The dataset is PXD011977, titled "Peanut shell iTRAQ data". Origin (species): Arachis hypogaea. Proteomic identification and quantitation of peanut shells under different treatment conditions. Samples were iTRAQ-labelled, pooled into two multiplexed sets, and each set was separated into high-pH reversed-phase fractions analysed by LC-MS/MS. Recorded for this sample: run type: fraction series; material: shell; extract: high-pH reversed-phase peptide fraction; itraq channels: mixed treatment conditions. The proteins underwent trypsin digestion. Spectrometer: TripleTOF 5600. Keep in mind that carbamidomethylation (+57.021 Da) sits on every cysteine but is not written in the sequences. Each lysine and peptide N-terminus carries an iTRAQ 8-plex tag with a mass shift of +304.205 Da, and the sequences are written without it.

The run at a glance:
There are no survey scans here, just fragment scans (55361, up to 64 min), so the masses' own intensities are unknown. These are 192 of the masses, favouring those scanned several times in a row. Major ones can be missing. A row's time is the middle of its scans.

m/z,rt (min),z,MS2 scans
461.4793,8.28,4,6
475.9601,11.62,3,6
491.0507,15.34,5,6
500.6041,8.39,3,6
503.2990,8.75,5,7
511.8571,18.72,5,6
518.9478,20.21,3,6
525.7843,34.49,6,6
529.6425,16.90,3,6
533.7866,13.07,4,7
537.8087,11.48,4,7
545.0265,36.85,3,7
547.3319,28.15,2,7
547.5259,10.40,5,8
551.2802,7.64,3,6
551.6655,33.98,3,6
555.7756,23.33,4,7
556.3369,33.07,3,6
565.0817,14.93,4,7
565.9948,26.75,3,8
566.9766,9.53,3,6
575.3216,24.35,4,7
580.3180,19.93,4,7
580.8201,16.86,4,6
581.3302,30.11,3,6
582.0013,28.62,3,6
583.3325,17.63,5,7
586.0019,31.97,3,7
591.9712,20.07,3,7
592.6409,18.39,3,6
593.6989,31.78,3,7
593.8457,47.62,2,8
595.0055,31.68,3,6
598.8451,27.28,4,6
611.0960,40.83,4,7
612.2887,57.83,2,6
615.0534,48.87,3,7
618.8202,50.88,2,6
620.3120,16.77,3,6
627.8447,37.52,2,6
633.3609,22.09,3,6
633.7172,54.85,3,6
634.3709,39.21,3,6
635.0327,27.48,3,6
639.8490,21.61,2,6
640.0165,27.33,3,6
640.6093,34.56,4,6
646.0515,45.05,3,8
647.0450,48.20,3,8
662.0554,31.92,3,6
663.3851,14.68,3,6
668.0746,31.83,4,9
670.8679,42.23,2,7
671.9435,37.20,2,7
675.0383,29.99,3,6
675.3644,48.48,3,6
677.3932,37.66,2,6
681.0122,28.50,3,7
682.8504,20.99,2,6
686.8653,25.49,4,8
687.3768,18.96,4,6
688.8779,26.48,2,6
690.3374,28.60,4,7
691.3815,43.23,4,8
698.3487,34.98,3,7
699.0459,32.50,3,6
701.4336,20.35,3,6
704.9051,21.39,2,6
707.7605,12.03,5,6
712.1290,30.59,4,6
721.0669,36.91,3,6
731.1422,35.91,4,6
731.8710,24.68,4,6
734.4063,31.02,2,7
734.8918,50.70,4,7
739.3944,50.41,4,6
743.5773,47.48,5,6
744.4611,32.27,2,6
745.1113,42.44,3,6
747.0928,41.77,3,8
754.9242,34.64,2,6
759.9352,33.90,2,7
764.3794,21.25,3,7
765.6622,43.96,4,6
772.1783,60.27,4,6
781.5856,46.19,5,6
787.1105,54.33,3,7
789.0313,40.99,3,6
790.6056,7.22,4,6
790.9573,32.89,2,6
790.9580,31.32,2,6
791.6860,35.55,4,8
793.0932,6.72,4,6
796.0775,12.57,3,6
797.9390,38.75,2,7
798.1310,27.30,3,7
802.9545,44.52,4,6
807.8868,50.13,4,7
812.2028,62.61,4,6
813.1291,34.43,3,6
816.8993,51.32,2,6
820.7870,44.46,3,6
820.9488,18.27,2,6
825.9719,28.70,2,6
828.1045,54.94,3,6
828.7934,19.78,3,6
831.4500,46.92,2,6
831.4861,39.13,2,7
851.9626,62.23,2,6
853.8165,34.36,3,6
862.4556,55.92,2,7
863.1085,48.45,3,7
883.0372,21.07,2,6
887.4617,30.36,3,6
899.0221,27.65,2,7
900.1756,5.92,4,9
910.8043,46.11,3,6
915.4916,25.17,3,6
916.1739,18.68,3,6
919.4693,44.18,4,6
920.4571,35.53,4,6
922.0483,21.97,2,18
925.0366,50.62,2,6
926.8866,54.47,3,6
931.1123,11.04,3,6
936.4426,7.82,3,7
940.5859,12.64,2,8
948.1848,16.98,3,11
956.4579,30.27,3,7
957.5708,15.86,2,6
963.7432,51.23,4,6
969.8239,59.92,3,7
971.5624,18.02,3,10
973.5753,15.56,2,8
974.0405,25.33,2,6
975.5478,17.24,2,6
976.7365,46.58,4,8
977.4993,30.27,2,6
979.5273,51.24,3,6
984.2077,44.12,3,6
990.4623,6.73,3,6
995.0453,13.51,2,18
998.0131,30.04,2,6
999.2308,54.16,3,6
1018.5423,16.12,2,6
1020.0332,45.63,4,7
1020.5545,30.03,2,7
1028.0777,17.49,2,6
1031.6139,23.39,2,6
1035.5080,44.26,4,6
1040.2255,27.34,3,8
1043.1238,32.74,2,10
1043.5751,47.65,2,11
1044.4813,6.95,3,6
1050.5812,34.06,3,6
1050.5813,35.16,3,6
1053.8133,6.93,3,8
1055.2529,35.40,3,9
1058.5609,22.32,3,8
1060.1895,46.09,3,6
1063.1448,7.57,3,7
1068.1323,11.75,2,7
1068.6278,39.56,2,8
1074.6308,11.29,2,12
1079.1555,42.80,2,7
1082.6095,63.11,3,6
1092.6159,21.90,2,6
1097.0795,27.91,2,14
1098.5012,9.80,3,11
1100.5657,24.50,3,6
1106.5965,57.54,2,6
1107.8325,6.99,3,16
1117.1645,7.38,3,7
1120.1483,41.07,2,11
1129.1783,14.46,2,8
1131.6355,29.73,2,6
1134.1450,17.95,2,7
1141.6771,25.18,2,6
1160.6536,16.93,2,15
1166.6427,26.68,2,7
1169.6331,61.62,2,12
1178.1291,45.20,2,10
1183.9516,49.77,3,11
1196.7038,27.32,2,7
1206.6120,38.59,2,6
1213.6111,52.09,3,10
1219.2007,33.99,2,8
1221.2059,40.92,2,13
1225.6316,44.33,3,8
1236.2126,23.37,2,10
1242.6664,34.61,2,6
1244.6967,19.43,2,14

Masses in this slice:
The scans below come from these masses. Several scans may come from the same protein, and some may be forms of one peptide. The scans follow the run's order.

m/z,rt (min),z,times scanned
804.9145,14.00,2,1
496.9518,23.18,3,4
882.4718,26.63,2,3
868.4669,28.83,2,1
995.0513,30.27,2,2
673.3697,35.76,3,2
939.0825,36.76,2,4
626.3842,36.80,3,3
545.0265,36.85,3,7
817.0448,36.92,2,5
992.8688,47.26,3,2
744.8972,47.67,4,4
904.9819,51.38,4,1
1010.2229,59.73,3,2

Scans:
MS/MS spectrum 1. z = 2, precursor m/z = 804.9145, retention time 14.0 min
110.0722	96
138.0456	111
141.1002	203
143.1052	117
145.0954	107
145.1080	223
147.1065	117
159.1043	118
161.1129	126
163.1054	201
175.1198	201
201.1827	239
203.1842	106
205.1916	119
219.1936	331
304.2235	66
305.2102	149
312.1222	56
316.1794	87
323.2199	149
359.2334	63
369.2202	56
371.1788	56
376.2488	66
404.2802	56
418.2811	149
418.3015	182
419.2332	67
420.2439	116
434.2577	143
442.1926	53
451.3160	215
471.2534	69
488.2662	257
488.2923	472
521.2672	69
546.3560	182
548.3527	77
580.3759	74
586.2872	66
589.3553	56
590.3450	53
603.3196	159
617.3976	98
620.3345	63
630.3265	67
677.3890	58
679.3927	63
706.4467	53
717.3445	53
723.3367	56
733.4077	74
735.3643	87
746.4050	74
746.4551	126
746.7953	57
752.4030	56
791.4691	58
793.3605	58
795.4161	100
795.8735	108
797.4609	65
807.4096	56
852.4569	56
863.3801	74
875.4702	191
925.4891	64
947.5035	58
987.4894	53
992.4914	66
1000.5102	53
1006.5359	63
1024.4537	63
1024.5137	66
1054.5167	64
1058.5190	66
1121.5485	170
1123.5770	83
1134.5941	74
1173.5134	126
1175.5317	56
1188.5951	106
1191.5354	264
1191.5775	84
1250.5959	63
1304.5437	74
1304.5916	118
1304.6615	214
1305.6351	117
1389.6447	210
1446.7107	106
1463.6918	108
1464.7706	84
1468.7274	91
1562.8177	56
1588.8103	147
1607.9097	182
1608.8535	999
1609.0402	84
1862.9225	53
Peptide call: IQAEEMN(deam)ELAR
Estimated confidence: very high
Peak identities: 488.29 -> y4, 1191.54 -> y10, 175.12 -> y1, 875.47 -> b5, 418.30 -> b1, 546.36 -> b2, 1121.55 -> b7, 603.32 -> y5, 1173.51 -> y10-18, 617.40 -> b3, 863.38 -> y7, 471.25 -> y4-17, 586.29 -> y5-17, 1006.54 -> b6, 1250.60 -> b8, 359.23 -> y3

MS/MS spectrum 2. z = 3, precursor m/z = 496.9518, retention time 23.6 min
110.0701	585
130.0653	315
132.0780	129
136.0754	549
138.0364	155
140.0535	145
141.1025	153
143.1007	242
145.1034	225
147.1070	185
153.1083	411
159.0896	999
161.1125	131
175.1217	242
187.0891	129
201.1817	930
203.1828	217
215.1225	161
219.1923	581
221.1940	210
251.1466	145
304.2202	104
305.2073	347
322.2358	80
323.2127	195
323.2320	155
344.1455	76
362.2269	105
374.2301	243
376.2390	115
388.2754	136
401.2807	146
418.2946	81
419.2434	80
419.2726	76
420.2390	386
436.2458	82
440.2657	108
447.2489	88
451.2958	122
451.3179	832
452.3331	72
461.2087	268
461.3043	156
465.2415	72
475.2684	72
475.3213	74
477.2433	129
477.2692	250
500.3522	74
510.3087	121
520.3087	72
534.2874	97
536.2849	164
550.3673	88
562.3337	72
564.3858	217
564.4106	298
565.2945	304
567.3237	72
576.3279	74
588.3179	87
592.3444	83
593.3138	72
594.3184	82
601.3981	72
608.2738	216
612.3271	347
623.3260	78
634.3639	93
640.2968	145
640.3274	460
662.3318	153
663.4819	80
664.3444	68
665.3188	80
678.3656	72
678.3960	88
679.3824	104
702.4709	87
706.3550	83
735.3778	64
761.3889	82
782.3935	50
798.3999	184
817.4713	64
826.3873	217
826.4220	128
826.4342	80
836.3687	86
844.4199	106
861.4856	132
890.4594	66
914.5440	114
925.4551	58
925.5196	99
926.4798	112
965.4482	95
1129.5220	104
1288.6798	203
Peptide call: DGYWVLK
Estimated confidence: moderate
Peak identities: 159.09 -> immonium W, 451.32 -> y1, 136.08 -> immonium Y, 640.33 -> b3, 420.24 -> b1, 612.33 -> a3, 564.41 -> y2, 477.27 -> b2, 826.39 -> b4, 663.48 -> y3, 925.46 -> b5

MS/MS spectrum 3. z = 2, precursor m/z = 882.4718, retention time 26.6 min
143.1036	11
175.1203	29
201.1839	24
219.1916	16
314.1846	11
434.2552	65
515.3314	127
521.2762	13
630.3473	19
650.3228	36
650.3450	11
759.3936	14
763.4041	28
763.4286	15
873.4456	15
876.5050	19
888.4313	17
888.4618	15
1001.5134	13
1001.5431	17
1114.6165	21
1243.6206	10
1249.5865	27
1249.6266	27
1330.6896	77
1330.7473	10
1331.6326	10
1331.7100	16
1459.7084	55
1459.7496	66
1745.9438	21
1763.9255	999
Peptide call: ESELIEEDALGVR
Estimated confidence: very high
Peak identities: 1763.93 -> prec, 515.33 -> y5, 1330.69 -> y12, 434.26 -> b1, 650.32 -> b3, 175.12 -> y1, 763.40 -> b4, 1249.63 -> b8, 1114.62 -> y10, 876.51 -> b5, 630.35 -> y6, 888.43 -> y8, 759.39 -> y7, 1001.51 -> y9, 314.18 -> y3-17

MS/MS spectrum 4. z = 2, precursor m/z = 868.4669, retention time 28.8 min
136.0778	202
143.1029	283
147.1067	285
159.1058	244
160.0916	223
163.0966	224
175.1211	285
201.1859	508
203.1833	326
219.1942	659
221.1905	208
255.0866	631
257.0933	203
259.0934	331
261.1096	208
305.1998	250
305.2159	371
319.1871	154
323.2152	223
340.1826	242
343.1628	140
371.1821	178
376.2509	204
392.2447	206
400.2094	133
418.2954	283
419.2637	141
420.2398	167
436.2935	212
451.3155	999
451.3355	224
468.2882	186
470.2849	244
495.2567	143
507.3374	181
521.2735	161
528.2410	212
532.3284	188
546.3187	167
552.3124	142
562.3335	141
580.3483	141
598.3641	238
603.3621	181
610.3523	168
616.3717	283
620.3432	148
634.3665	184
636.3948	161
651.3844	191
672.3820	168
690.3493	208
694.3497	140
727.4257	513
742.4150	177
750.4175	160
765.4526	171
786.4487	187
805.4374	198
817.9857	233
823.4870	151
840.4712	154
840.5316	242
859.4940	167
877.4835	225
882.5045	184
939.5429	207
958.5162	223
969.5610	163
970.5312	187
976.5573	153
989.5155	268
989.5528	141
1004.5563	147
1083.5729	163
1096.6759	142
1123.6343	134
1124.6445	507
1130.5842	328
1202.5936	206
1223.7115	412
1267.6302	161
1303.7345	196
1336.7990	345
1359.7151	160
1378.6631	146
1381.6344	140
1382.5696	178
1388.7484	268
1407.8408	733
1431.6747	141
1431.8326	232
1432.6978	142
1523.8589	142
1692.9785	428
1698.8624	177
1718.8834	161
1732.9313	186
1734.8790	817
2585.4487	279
Peptide call: not identified

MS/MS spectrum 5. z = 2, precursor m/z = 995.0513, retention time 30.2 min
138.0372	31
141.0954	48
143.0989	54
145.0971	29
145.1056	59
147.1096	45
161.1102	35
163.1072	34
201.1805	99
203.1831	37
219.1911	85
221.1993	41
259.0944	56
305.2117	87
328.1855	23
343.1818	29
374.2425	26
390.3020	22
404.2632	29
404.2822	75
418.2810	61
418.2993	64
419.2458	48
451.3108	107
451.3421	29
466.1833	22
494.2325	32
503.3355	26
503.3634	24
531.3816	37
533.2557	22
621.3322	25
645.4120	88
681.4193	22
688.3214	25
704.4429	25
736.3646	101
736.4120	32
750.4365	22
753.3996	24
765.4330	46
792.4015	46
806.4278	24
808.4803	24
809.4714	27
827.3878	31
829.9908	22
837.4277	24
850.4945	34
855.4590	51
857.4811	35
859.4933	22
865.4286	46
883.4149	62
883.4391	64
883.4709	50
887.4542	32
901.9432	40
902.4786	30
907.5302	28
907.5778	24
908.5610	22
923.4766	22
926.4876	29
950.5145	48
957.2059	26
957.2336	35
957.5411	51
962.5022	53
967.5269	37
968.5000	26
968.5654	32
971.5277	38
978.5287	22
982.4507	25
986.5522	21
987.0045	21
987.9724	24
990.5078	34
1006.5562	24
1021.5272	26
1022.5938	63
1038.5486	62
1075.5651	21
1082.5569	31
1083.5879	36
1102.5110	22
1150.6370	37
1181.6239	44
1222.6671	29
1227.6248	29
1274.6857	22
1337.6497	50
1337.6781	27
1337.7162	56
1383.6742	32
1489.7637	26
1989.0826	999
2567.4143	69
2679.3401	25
Peptide call: ILNYVN(deam)QLCDK
Estimated confidence: moderate
Peak identities: 451.31 -> y1, 645.41 -> b3, 305.21 -> whole tag, 418.30 -> b1, 1022.59 -> b6, 1181.62 -> y7, 531.38 -> b2, 967.53 -> y5, 1150.64 -> b7, 1082.56 -> y6, 808.48 -> b4, 533.26 -> y6-17^2+, 390.30 -> a1, 986.55 -> prec-17^2+

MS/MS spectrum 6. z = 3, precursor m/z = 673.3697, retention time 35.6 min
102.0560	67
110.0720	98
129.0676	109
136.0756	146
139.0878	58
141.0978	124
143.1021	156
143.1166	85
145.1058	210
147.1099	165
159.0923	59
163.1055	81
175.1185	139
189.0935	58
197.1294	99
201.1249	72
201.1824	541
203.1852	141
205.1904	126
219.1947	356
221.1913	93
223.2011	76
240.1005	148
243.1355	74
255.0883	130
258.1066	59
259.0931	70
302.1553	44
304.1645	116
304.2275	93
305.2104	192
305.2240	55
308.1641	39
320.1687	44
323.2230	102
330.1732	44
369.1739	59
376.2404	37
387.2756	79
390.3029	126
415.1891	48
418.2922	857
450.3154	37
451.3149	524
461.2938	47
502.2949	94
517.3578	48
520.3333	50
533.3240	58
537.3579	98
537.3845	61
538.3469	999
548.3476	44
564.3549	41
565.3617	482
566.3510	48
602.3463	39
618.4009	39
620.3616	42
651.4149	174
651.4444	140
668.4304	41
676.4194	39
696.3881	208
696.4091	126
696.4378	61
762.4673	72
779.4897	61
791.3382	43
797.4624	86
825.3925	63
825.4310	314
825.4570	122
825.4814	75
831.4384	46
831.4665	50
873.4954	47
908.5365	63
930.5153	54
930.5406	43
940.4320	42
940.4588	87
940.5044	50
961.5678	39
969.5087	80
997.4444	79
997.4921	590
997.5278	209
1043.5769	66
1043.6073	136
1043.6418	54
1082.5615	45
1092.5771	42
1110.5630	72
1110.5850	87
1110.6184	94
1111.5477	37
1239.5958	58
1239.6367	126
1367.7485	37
Peptide call: LFMEN(deam)GIEQLSK
Estimated confidence: very high
Peak identities: 538.35 -> y2, 418.29 -> b1, 997.49 -> b6, 451.31 -> y1, 565.36 -> b2, 305.21 -> whole tag, 651.44 -> y3, 390.30 -> a1, 696.41 -> b3, 1239.64 -> b8, 825.46 -> b4, 940.46 -> b5, 1110.59 -> b7, 762.47 -> y4-17, 102.06 -> immonium E, 908.54 -> y5, 779.49 -> y4, 520.33 -> y2-18, 1092.58 -> b7-18

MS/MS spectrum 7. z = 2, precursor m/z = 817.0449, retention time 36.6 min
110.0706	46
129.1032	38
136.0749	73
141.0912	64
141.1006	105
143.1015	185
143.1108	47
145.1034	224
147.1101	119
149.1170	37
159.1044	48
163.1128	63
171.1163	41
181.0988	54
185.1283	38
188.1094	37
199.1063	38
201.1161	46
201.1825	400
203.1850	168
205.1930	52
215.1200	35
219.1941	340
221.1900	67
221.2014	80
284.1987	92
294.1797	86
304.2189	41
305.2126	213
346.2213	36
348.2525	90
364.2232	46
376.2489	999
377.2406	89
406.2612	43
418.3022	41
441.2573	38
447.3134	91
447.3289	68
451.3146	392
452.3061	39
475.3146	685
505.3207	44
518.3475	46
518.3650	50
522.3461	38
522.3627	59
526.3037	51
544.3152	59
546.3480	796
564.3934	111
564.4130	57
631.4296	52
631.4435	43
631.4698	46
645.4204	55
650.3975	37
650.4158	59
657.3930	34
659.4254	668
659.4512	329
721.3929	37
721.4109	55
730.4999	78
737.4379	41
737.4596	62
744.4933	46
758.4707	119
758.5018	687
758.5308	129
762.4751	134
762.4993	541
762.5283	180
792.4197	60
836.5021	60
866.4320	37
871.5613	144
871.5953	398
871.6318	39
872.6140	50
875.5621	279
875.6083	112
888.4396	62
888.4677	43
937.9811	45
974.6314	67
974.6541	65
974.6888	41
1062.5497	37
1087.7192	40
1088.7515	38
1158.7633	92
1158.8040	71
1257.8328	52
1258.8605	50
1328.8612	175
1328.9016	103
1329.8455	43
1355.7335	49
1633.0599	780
Peptide call: AVALVLPTLK
Estimated confidence: very high
Peak identities: 376.25 -> b1, 546.35 -> b3, 758.50 -> b5, 475.31 -> b2, 762.50 -> y4, 871.60 -> b6, 451.31 -> y1, 659.45 -> b4, 305.21 -> whole tag, 564.39 -> y2, 1158.76 -> y8, 348.25 -> a1, 447.33 -> a2, 974.65 -> y6, 1257.83 -> y9, 518.37 -> a3, 744.49 -> y4-18, 631.44 -> a4, 1087.72 -> y7, 185.13 -> internal AL, 199.11 -> internal PT

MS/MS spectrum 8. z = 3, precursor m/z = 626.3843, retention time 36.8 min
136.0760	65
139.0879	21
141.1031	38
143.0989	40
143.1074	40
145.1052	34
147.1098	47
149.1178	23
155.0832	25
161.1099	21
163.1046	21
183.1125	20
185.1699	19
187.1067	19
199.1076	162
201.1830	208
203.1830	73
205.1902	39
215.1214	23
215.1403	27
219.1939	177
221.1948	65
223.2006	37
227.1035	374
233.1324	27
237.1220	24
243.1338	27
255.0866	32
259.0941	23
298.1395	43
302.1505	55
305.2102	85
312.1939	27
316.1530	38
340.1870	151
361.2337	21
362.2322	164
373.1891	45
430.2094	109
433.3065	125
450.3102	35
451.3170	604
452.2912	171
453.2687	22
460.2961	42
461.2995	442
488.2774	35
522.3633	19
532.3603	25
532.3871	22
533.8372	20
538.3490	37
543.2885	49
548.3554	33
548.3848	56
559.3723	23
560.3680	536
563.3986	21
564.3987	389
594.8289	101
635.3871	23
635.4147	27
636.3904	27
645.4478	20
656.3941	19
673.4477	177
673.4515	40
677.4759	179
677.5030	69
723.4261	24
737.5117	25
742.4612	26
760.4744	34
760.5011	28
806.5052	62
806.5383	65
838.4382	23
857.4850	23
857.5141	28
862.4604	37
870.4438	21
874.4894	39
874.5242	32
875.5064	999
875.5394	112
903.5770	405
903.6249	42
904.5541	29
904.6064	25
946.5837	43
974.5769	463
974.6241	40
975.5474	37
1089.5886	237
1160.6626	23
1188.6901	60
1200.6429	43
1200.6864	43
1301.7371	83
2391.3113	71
Peptide call: GVVLSDVPEILK
Estimated confidence: very high
Peak identities: 875.51 -> b6, 451.32 -> y1, 560.37 -> b3, 974.58 -> b7, 461.30 -> b2, 903.58 -> y5, 564.40 -> y2, 227.10 -> internal PE, 677.48 -> y3, 452.29 -> y5^2+, 362.23 -> b1, 199.11 -> internal PE-28, 340.19 -> internal PEI, 433.31 -> a2, 305.21 -> whole tag, 946.58 -> a7, 673.45 -> b4, 243.13 -> internal EI, 453.27 -> internal PEIL
Probable second peptide in the scan: RDGQTLNVLVTYDANSK, 4+, precursor 626.34. Ions: 538.35 -> y2, 723.43 -> y4, 862.46 -> b5, 975.55 -> b6, 1089.59 -> b7, 1301.74 -> b9

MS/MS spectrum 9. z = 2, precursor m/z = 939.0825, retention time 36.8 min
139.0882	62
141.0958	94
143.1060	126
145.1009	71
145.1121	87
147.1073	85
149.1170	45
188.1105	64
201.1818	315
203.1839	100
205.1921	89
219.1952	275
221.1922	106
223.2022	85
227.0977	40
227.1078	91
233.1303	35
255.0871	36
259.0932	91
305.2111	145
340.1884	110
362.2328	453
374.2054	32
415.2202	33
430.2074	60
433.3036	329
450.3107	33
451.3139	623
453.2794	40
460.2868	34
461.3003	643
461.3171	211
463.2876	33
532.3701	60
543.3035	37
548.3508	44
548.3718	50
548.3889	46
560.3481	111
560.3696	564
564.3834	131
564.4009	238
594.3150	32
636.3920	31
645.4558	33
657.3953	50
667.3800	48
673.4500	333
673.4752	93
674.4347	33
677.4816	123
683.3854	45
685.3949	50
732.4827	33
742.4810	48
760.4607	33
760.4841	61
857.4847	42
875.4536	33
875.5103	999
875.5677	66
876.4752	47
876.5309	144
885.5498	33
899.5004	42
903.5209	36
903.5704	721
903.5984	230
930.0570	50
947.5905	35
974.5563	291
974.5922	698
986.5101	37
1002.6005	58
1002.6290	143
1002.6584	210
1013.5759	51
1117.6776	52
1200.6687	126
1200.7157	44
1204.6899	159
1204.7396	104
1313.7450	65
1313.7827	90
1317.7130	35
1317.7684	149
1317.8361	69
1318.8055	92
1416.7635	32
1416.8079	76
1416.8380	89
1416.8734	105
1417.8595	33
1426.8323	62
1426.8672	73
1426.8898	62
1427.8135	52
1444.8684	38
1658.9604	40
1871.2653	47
The same neutral mass as scan 8, at another charge and at about the same time. Shared peaks include that scan's b3, b4, b6, b7, y1, y2, y3 and y5.
Peptide call: GVVLSDVPEILK
Estimated confidence: very high
Peak identities: 875.51 -> b6, 903.57 -> y5, 974.59 -> b7, 461.30 -> b2, 451.31 -> y1, 560.37 -> b3, 362.23 -> b1, 673.45 -> b4, 433.30 -> a2, 564.40 -> y2, 1002.66 -> y6, 1204.69 -> y8, 1317.77 -> y9, 305.21 -> whole tag, 1200.67 -> b9, 677.48 -> y3, 1416.87 -> y10, 1313.75 -> b10, 1426.83 -> b11, 760.48 -> b5, 532.37 -> a3, 1117.68 -> y7, 742.48 -> b5-18, 645.46 -> a4, 415.22 -> internal VLSD

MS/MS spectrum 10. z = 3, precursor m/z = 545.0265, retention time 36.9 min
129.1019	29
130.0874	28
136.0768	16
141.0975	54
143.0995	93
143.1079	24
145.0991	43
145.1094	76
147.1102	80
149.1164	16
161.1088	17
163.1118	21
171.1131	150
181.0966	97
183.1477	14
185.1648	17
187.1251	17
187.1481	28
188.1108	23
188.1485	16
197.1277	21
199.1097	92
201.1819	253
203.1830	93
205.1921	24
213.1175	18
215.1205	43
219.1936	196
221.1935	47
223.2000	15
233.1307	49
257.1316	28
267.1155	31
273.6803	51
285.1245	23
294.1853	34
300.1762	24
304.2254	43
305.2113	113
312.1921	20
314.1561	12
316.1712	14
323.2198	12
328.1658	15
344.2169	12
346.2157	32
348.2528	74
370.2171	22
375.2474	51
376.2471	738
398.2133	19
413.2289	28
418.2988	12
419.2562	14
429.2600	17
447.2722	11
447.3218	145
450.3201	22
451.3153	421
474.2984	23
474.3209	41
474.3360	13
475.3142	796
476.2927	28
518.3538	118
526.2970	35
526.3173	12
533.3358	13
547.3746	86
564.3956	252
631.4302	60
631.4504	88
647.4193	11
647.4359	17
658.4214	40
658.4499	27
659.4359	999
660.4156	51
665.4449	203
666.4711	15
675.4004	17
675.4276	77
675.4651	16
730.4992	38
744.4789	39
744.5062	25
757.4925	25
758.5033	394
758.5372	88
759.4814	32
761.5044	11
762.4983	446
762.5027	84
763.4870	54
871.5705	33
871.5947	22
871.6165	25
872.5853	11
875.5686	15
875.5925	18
The same neutral mass as scan 7, at another charge and at about the same time. Shared peaks include scan 7's b1, b2, b4, b5, b6, y1, y2 and y4.
Peptide call: AVALVLPTLK
Estimated confidence: very high
Peak identities: 659.44 -> b4, 475.31 -> b2, 376.25 -> b1, 451.32 -> y1, 758.50 -> b5, 564.40 -> y2, 665.44 -> y3, 171.11 -> internal VA, 447.32 -> a2, 518.35 -> a3, 305.21 -> whole tag, 547.37 -> y2-17, 762.50 -> y4, 348.25 -> a1, 744.48 -> y4-18, 871.59 -> b6, 312.19 -> internal LPT, 647.44 -> y3-18

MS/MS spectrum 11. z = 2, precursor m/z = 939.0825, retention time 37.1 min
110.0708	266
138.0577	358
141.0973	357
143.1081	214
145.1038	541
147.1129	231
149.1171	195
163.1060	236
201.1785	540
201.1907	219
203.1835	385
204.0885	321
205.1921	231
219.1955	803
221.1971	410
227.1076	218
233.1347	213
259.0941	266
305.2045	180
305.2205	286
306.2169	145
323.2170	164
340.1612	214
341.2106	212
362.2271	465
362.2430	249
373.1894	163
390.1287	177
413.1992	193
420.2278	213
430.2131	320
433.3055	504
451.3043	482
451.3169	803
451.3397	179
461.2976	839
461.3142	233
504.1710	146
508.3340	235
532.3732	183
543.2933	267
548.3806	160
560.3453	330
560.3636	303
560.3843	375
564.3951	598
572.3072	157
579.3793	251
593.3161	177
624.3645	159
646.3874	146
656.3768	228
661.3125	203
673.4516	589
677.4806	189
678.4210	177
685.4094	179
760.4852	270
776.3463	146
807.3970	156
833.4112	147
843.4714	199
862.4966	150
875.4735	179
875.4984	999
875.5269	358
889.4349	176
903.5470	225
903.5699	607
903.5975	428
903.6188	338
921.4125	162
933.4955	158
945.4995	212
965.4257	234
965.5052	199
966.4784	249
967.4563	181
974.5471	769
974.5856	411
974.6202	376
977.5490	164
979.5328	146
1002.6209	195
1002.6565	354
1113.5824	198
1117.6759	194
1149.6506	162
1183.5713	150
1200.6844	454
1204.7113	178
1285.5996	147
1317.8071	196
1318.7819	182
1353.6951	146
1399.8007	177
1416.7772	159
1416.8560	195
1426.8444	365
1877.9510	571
The same precursor as scan 9 and at about the same time. Shared peaks include scan 9's y1, y2, y3, y5, y6, y7, y8 and y10.
Peptide call: GVVLSDVPEILK
Estimated confidence: very high
Peak identities: 461.30 -> b2, 451.32 -> y1, 903.57 -> y5, 564.40 -> y2, 673.45 -> b4, 433.31 -> a2, 362.23 -> b1, 1200.68 -> b9, 974.59 -> b7, 1426.84 -> b11, 875.53 -> b6, 1002.66 -> y6, 560.36 -> b3, 760.49 -> b5, 1317.81 -> y9, 1416.86 -> y10, 1117.68 -> y7, 677.48 -> y3, 532.37 -> a3, 1204.71 -> y8

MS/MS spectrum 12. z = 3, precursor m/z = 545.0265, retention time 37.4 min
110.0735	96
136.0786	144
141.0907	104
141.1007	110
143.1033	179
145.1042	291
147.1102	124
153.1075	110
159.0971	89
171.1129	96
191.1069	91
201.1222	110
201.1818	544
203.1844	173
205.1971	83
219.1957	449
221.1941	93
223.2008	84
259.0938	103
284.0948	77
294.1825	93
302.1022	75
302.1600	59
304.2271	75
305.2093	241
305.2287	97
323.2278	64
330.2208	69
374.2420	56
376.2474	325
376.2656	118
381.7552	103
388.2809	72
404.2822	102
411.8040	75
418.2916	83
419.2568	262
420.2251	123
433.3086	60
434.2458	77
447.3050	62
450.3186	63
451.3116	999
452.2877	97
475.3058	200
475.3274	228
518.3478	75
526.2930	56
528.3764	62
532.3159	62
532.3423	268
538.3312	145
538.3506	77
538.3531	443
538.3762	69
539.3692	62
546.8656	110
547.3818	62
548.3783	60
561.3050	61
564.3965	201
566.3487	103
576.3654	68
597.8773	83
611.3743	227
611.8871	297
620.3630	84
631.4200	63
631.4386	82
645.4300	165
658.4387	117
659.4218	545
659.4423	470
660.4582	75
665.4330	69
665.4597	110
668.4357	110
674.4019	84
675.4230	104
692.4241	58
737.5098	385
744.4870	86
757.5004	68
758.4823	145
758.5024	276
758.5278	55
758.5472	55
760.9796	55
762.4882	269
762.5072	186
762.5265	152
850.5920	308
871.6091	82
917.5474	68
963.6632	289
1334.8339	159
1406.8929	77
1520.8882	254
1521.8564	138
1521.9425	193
Same precursor as scan 10. The peaks in common include scan 10's b1, b4, b5, b6, y1, y2, y3 and y4.
Peptide call: AVALVLPTLK
Estimated confidence: very high
Peak identities: 451.31 -> y1, 659.44 -> b4, 376.25 -> b1, 758.50 -> b5, 475.33 -> b2, 564.40 -> y2, 762.51 -> y4, 665.46 -> y3, 381.76 -> y4^2+, 744.49 -> y4-18, 871.61 -> b6, 547.38 -> y2-17, 433.31 -> y1-18

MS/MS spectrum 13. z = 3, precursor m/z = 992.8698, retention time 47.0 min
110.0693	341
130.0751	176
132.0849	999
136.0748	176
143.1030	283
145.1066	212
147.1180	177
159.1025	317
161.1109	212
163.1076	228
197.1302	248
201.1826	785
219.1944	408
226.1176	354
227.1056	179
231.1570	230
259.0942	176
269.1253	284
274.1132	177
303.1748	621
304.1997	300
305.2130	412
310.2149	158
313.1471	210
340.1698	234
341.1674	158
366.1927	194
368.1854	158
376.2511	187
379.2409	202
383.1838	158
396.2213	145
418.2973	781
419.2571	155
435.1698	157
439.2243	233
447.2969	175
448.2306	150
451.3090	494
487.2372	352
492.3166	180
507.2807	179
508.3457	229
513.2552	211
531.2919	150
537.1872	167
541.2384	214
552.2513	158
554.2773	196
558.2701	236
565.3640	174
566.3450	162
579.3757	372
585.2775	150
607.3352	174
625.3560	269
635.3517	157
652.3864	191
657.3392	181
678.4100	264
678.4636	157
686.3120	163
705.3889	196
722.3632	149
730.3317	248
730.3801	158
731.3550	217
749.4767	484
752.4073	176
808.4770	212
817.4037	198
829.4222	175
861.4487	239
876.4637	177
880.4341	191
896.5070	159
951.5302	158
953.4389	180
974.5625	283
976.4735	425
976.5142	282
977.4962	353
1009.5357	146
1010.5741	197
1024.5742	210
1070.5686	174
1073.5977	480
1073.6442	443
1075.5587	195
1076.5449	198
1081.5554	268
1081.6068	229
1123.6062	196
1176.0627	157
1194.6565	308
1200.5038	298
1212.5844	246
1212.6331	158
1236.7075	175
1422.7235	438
Peptide call: IFSGVSEGLTTGTPIHVFVPNTDQR
Estimated confidence: very high
Peak identities: 418.30 -> b1, 303.17 -> y2, 1422.72 -> y12, 976.47 -> y8, 305.21 -> whole tag, 110.07 -> immonium H, 1194.66 -> b9, 808.48 -> b5, 1024.57 -> b7, 1076.54 -> y20-17^2+, 1075.56 -> y9, 652.39 -> b3, 829.42 -> y7, 565.36 -> b2, 951.53 -> b16^2+, 1212.63 -> y10

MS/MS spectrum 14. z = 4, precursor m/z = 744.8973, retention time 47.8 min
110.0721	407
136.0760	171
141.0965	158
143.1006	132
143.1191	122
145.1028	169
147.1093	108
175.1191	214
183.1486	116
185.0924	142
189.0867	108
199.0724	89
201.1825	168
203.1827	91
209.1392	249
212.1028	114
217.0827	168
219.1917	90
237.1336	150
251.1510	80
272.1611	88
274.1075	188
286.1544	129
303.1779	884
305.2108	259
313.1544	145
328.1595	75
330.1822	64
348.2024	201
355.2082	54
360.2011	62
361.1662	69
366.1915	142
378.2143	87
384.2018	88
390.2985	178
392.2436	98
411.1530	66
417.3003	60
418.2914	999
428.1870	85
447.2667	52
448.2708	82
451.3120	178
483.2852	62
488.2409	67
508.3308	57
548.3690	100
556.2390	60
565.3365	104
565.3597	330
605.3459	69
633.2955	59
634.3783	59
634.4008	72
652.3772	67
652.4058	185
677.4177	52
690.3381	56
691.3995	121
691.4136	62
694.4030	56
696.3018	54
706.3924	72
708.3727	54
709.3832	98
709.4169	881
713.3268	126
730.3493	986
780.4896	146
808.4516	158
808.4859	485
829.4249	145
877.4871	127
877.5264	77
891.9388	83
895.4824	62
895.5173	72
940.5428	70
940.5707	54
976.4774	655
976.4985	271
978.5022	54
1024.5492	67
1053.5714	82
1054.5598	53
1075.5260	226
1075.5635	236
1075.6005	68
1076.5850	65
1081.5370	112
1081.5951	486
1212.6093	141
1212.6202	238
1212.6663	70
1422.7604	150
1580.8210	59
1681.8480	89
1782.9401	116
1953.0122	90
The same neutral mass as scan 13, in a different charge state. Recurring here: that scan's b1, b2, b5, y2, y7, y8, y9 and y10.
Peptide call: IFSGVSEGLTTGTPIHVFVPNTDQR
Estimated confidence: very high
Peak identities: 418.29 -> b1, 730.35 -> y6, 303.18 -> y2, 709.42 -> b4, 976.48 -> y8, 1081.60 -> b8, 808.49 -> b5, 110.07 -> immonium H, 565.36 -> b2, 305.21 -> whole tag, 209.14 -> internal HV-28, 1075.56 -> y9, 175.12 -> y1, 348.20 -> internal PIH, 652.41 -> b3, 390.30 -> a1, 217.08 -> internal SE, 1422.76 -> y12, 237.13 -> internal HV, 780.49 -> a5, 829.42 -> y7, 1212.61 -> y10, 286.15 -> y2-17, 713.33 -> y6-17, 1782.94 -> y16, 212.10 -> internal PN, 189.09 -> internal SE-28, 1953.01 -> y18, 1681.85 -> y15, 199.07 -> internal SE-18, 272.16 -> internal GLT, 384.20 -> internal HVF, 251.15 -> internal IH, 895.52 -> b6, 1024.55 -> b7, 691.41 -> b4-18, 556.24 -> internal PNTDQ, 1580.82 -> y14, 634.38 -> b3-18, 633.30 -> y5

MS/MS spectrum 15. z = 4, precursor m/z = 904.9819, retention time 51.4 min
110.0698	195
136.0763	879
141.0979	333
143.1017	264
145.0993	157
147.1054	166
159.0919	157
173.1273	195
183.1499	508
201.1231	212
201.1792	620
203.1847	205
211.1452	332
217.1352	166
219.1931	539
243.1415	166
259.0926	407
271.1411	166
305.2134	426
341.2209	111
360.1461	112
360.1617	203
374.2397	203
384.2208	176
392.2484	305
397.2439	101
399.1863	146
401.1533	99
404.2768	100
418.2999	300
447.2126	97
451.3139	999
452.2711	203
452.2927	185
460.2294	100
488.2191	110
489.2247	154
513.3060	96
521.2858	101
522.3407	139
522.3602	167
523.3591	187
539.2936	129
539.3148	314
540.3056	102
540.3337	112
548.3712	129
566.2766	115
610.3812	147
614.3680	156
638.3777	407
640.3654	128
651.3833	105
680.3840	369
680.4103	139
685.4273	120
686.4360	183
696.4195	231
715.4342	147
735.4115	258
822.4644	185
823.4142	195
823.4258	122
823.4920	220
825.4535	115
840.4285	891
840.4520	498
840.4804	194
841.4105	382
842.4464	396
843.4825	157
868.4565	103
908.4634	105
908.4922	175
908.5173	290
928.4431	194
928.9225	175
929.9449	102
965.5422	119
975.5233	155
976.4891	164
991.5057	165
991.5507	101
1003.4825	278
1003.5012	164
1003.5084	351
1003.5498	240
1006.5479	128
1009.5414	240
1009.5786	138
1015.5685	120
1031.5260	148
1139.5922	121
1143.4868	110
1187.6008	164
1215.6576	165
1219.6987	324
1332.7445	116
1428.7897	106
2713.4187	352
Peptide call: FIDLDTPLLLSEDPVHEGYEVSGATYK
Estimated confidence: high
Peak identities: 451.31 -> y1, 136.08 -> immonium Y, 680.38 -> b3, 1009.54 -> b6, 452.27 -> b1, 110.07 -> immonium H, 908.49 -> b5, 843.48 -> y5, 614.37 -> y2, 715.43 -> y3, 1139.59 -> b18-18^2+, 1332.74 -> b9
Probable second peptide in the scan: SFVSDYPIVSIEDPFDQDDWEHYAK, 4+, precursor 903.45. Ions: 638.38 -> b3, 822.46 -> y4, 840.43 -> b5, 1003.50 -> b6

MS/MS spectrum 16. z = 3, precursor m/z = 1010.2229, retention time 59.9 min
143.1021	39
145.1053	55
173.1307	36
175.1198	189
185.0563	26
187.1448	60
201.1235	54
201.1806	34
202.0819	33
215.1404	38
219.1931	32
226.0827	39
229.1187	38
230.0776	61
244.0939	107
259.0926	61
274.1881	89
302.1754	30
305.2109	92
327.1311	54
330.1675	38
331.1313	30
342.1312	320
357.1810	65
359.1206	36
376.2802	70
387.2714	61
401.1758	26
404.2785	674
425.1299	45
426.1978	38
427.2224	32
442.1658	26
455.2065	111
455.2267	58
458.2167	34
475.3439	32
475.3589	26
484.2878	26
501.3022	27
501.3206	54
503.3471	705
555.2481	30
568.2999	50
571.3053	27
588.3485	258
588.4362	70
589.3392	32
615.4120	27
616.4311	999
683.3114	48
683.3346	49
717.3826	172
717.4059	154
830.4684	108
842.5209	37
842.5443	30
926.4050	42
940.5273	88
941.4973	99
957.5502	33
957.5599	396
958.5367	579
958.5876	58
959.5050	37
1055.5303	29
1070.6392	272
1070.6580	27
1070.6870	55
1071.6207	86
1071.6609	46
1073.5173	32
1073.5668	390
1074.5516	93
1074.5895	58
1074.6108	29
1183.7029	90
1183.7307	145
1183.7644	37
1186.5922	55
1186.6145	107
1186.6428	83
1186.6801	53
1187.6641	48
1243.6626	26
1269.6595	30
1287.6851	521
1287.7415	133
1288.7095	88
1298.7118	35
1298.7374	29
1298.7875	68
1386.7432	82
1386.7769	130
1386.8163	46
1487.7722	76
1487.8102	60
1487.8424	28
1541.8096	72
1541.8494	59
Peptide call: VVLPEDLIDNETVTLDQIESNIVR
Estimated confidence: very high
Peak identities: 616.43 -> b3, 503.35 -> b2, 404.28 -> b1, 958.54 -> y8, 1287.69 -> y11, 957.56 -> b6, 1073.57 -> y9, 342.13 -> internal PED, 1070.64 -> b7, 588.35 -> y5, 175.12 -> y1, 717.38 -> y6, 1183.73 -> b8, 830.47 -> y7, 244.09 -> internal NE, 941.50 -> y8-17, 305.21 -> whole tag, 274.19 -> y2, 940.53 -> y8-18, 1186.64 -> y10, 1386.74 -> y12, 588.44 -> a3, 376.28 -> a1, 387.27 -> y3, 230.08 -> internal DN, 187.14 -> internal TL-28, 1487.81 -> y13, 1541.85 -> b11, 201.12 -> internal TV, 501.32 -> y4, 568.30 -> internal PEDLI, 226.08 -> internal NE-18, 215.14 -> internal TL, 229.12 -> internal DL, 330.17 -> internal ETV, 842.52 -> b5, 359.12 -> internal DNE, 202.08 -> internal SN, 1269.66 -> y11-18, 1298.74 -> b9, 1055.53 -> y9-18, 475.36 -> a2, 484.29 -> y4-17

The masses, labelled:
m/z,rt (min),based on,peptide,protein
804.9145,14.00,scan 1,IQAEEMN(deam)ELAR,"Ferredoxin--nitrite reductase, chloroplastic (A0A445B721)"
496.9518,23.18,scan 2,DGYWVLK (uncertain),"Ferredoxin--nitrite reductase, chloroplastic (A0A445B721), if the peptide is right"
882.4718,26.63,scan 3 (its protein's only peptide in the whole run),ESELIEEDALGVR,isopentenyl-diphosphate Delta-isomerase (A0A444ZR15) (rests on one peptide)
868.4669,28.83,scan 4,no label,-
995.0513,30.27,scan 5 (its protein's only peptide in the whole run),ILNYVN(deam)QLCDK (uncertain),"Aspartic proteinase (A0A445EL42), if the peptide is right (rests on one peptide)"
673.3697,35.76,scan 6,LFMEN(deam)GIEQLSK,"Ferredoxin--nitrite reductase, chloroplastic (A0A445B721)"
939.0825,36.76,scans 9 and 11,GVVLSDVPEILK,"Ferredoxin--nitrite reductase, chloroplastic (A0A445B721)"
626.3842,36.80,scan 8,GVVLSDVPEILK,"Ferredoxin--nitrite reductase, chloroplastic (A0A445B721)"
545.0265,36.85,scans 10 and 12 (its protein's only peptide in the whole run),AVALVLPTLK,Glyceraldehyde-3-phosphate dehydrogenase (F8UX79) (rests on one peptide)
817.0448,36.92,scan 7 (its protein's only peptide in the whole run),AVALVLPTLK,Glyceraldehyde-3-phosphate dehydrogenase (F8UX79) (rests on one peptide)
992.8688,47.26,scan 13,IFSGVSEGLTTGTPIHVFVPNTDQR,Chorismate synthase (A0A445BCY7)
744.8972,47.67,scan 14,IFSGVSEGLTTGTPIHVFVPNTDQR,Chorismate synthase (A0A445BCY7)
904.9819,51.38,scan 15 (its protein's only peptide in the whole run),FIDLDTPLLLSEDPVHEGYEVSGATYK,Dipeptide epimerase (A0A445DM66) (rests on one peptide)
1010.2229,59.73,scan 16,VVLPEDLIDNETVTLDQIESNIVR,Chorismate synthase (A0A445BCY7)

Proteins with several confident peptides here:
- Scans 1, 6, 8, 9 and 11: 3 peptides of Ferredoxin--nitrite reductase, chloroplastic (Ahy_A10g049385, A0A445B721). These scans cover residues 90-101, 181-192 and 407-417 of its 594 residues. Scan 2 may belong here too.
- Scans 13, 14 and 16: 2 peptides of Chorismate synthase (Ahy_A09g041490, A0A445BCY7). These scans cover residues 214-238 and 310-333 of its 534 residues.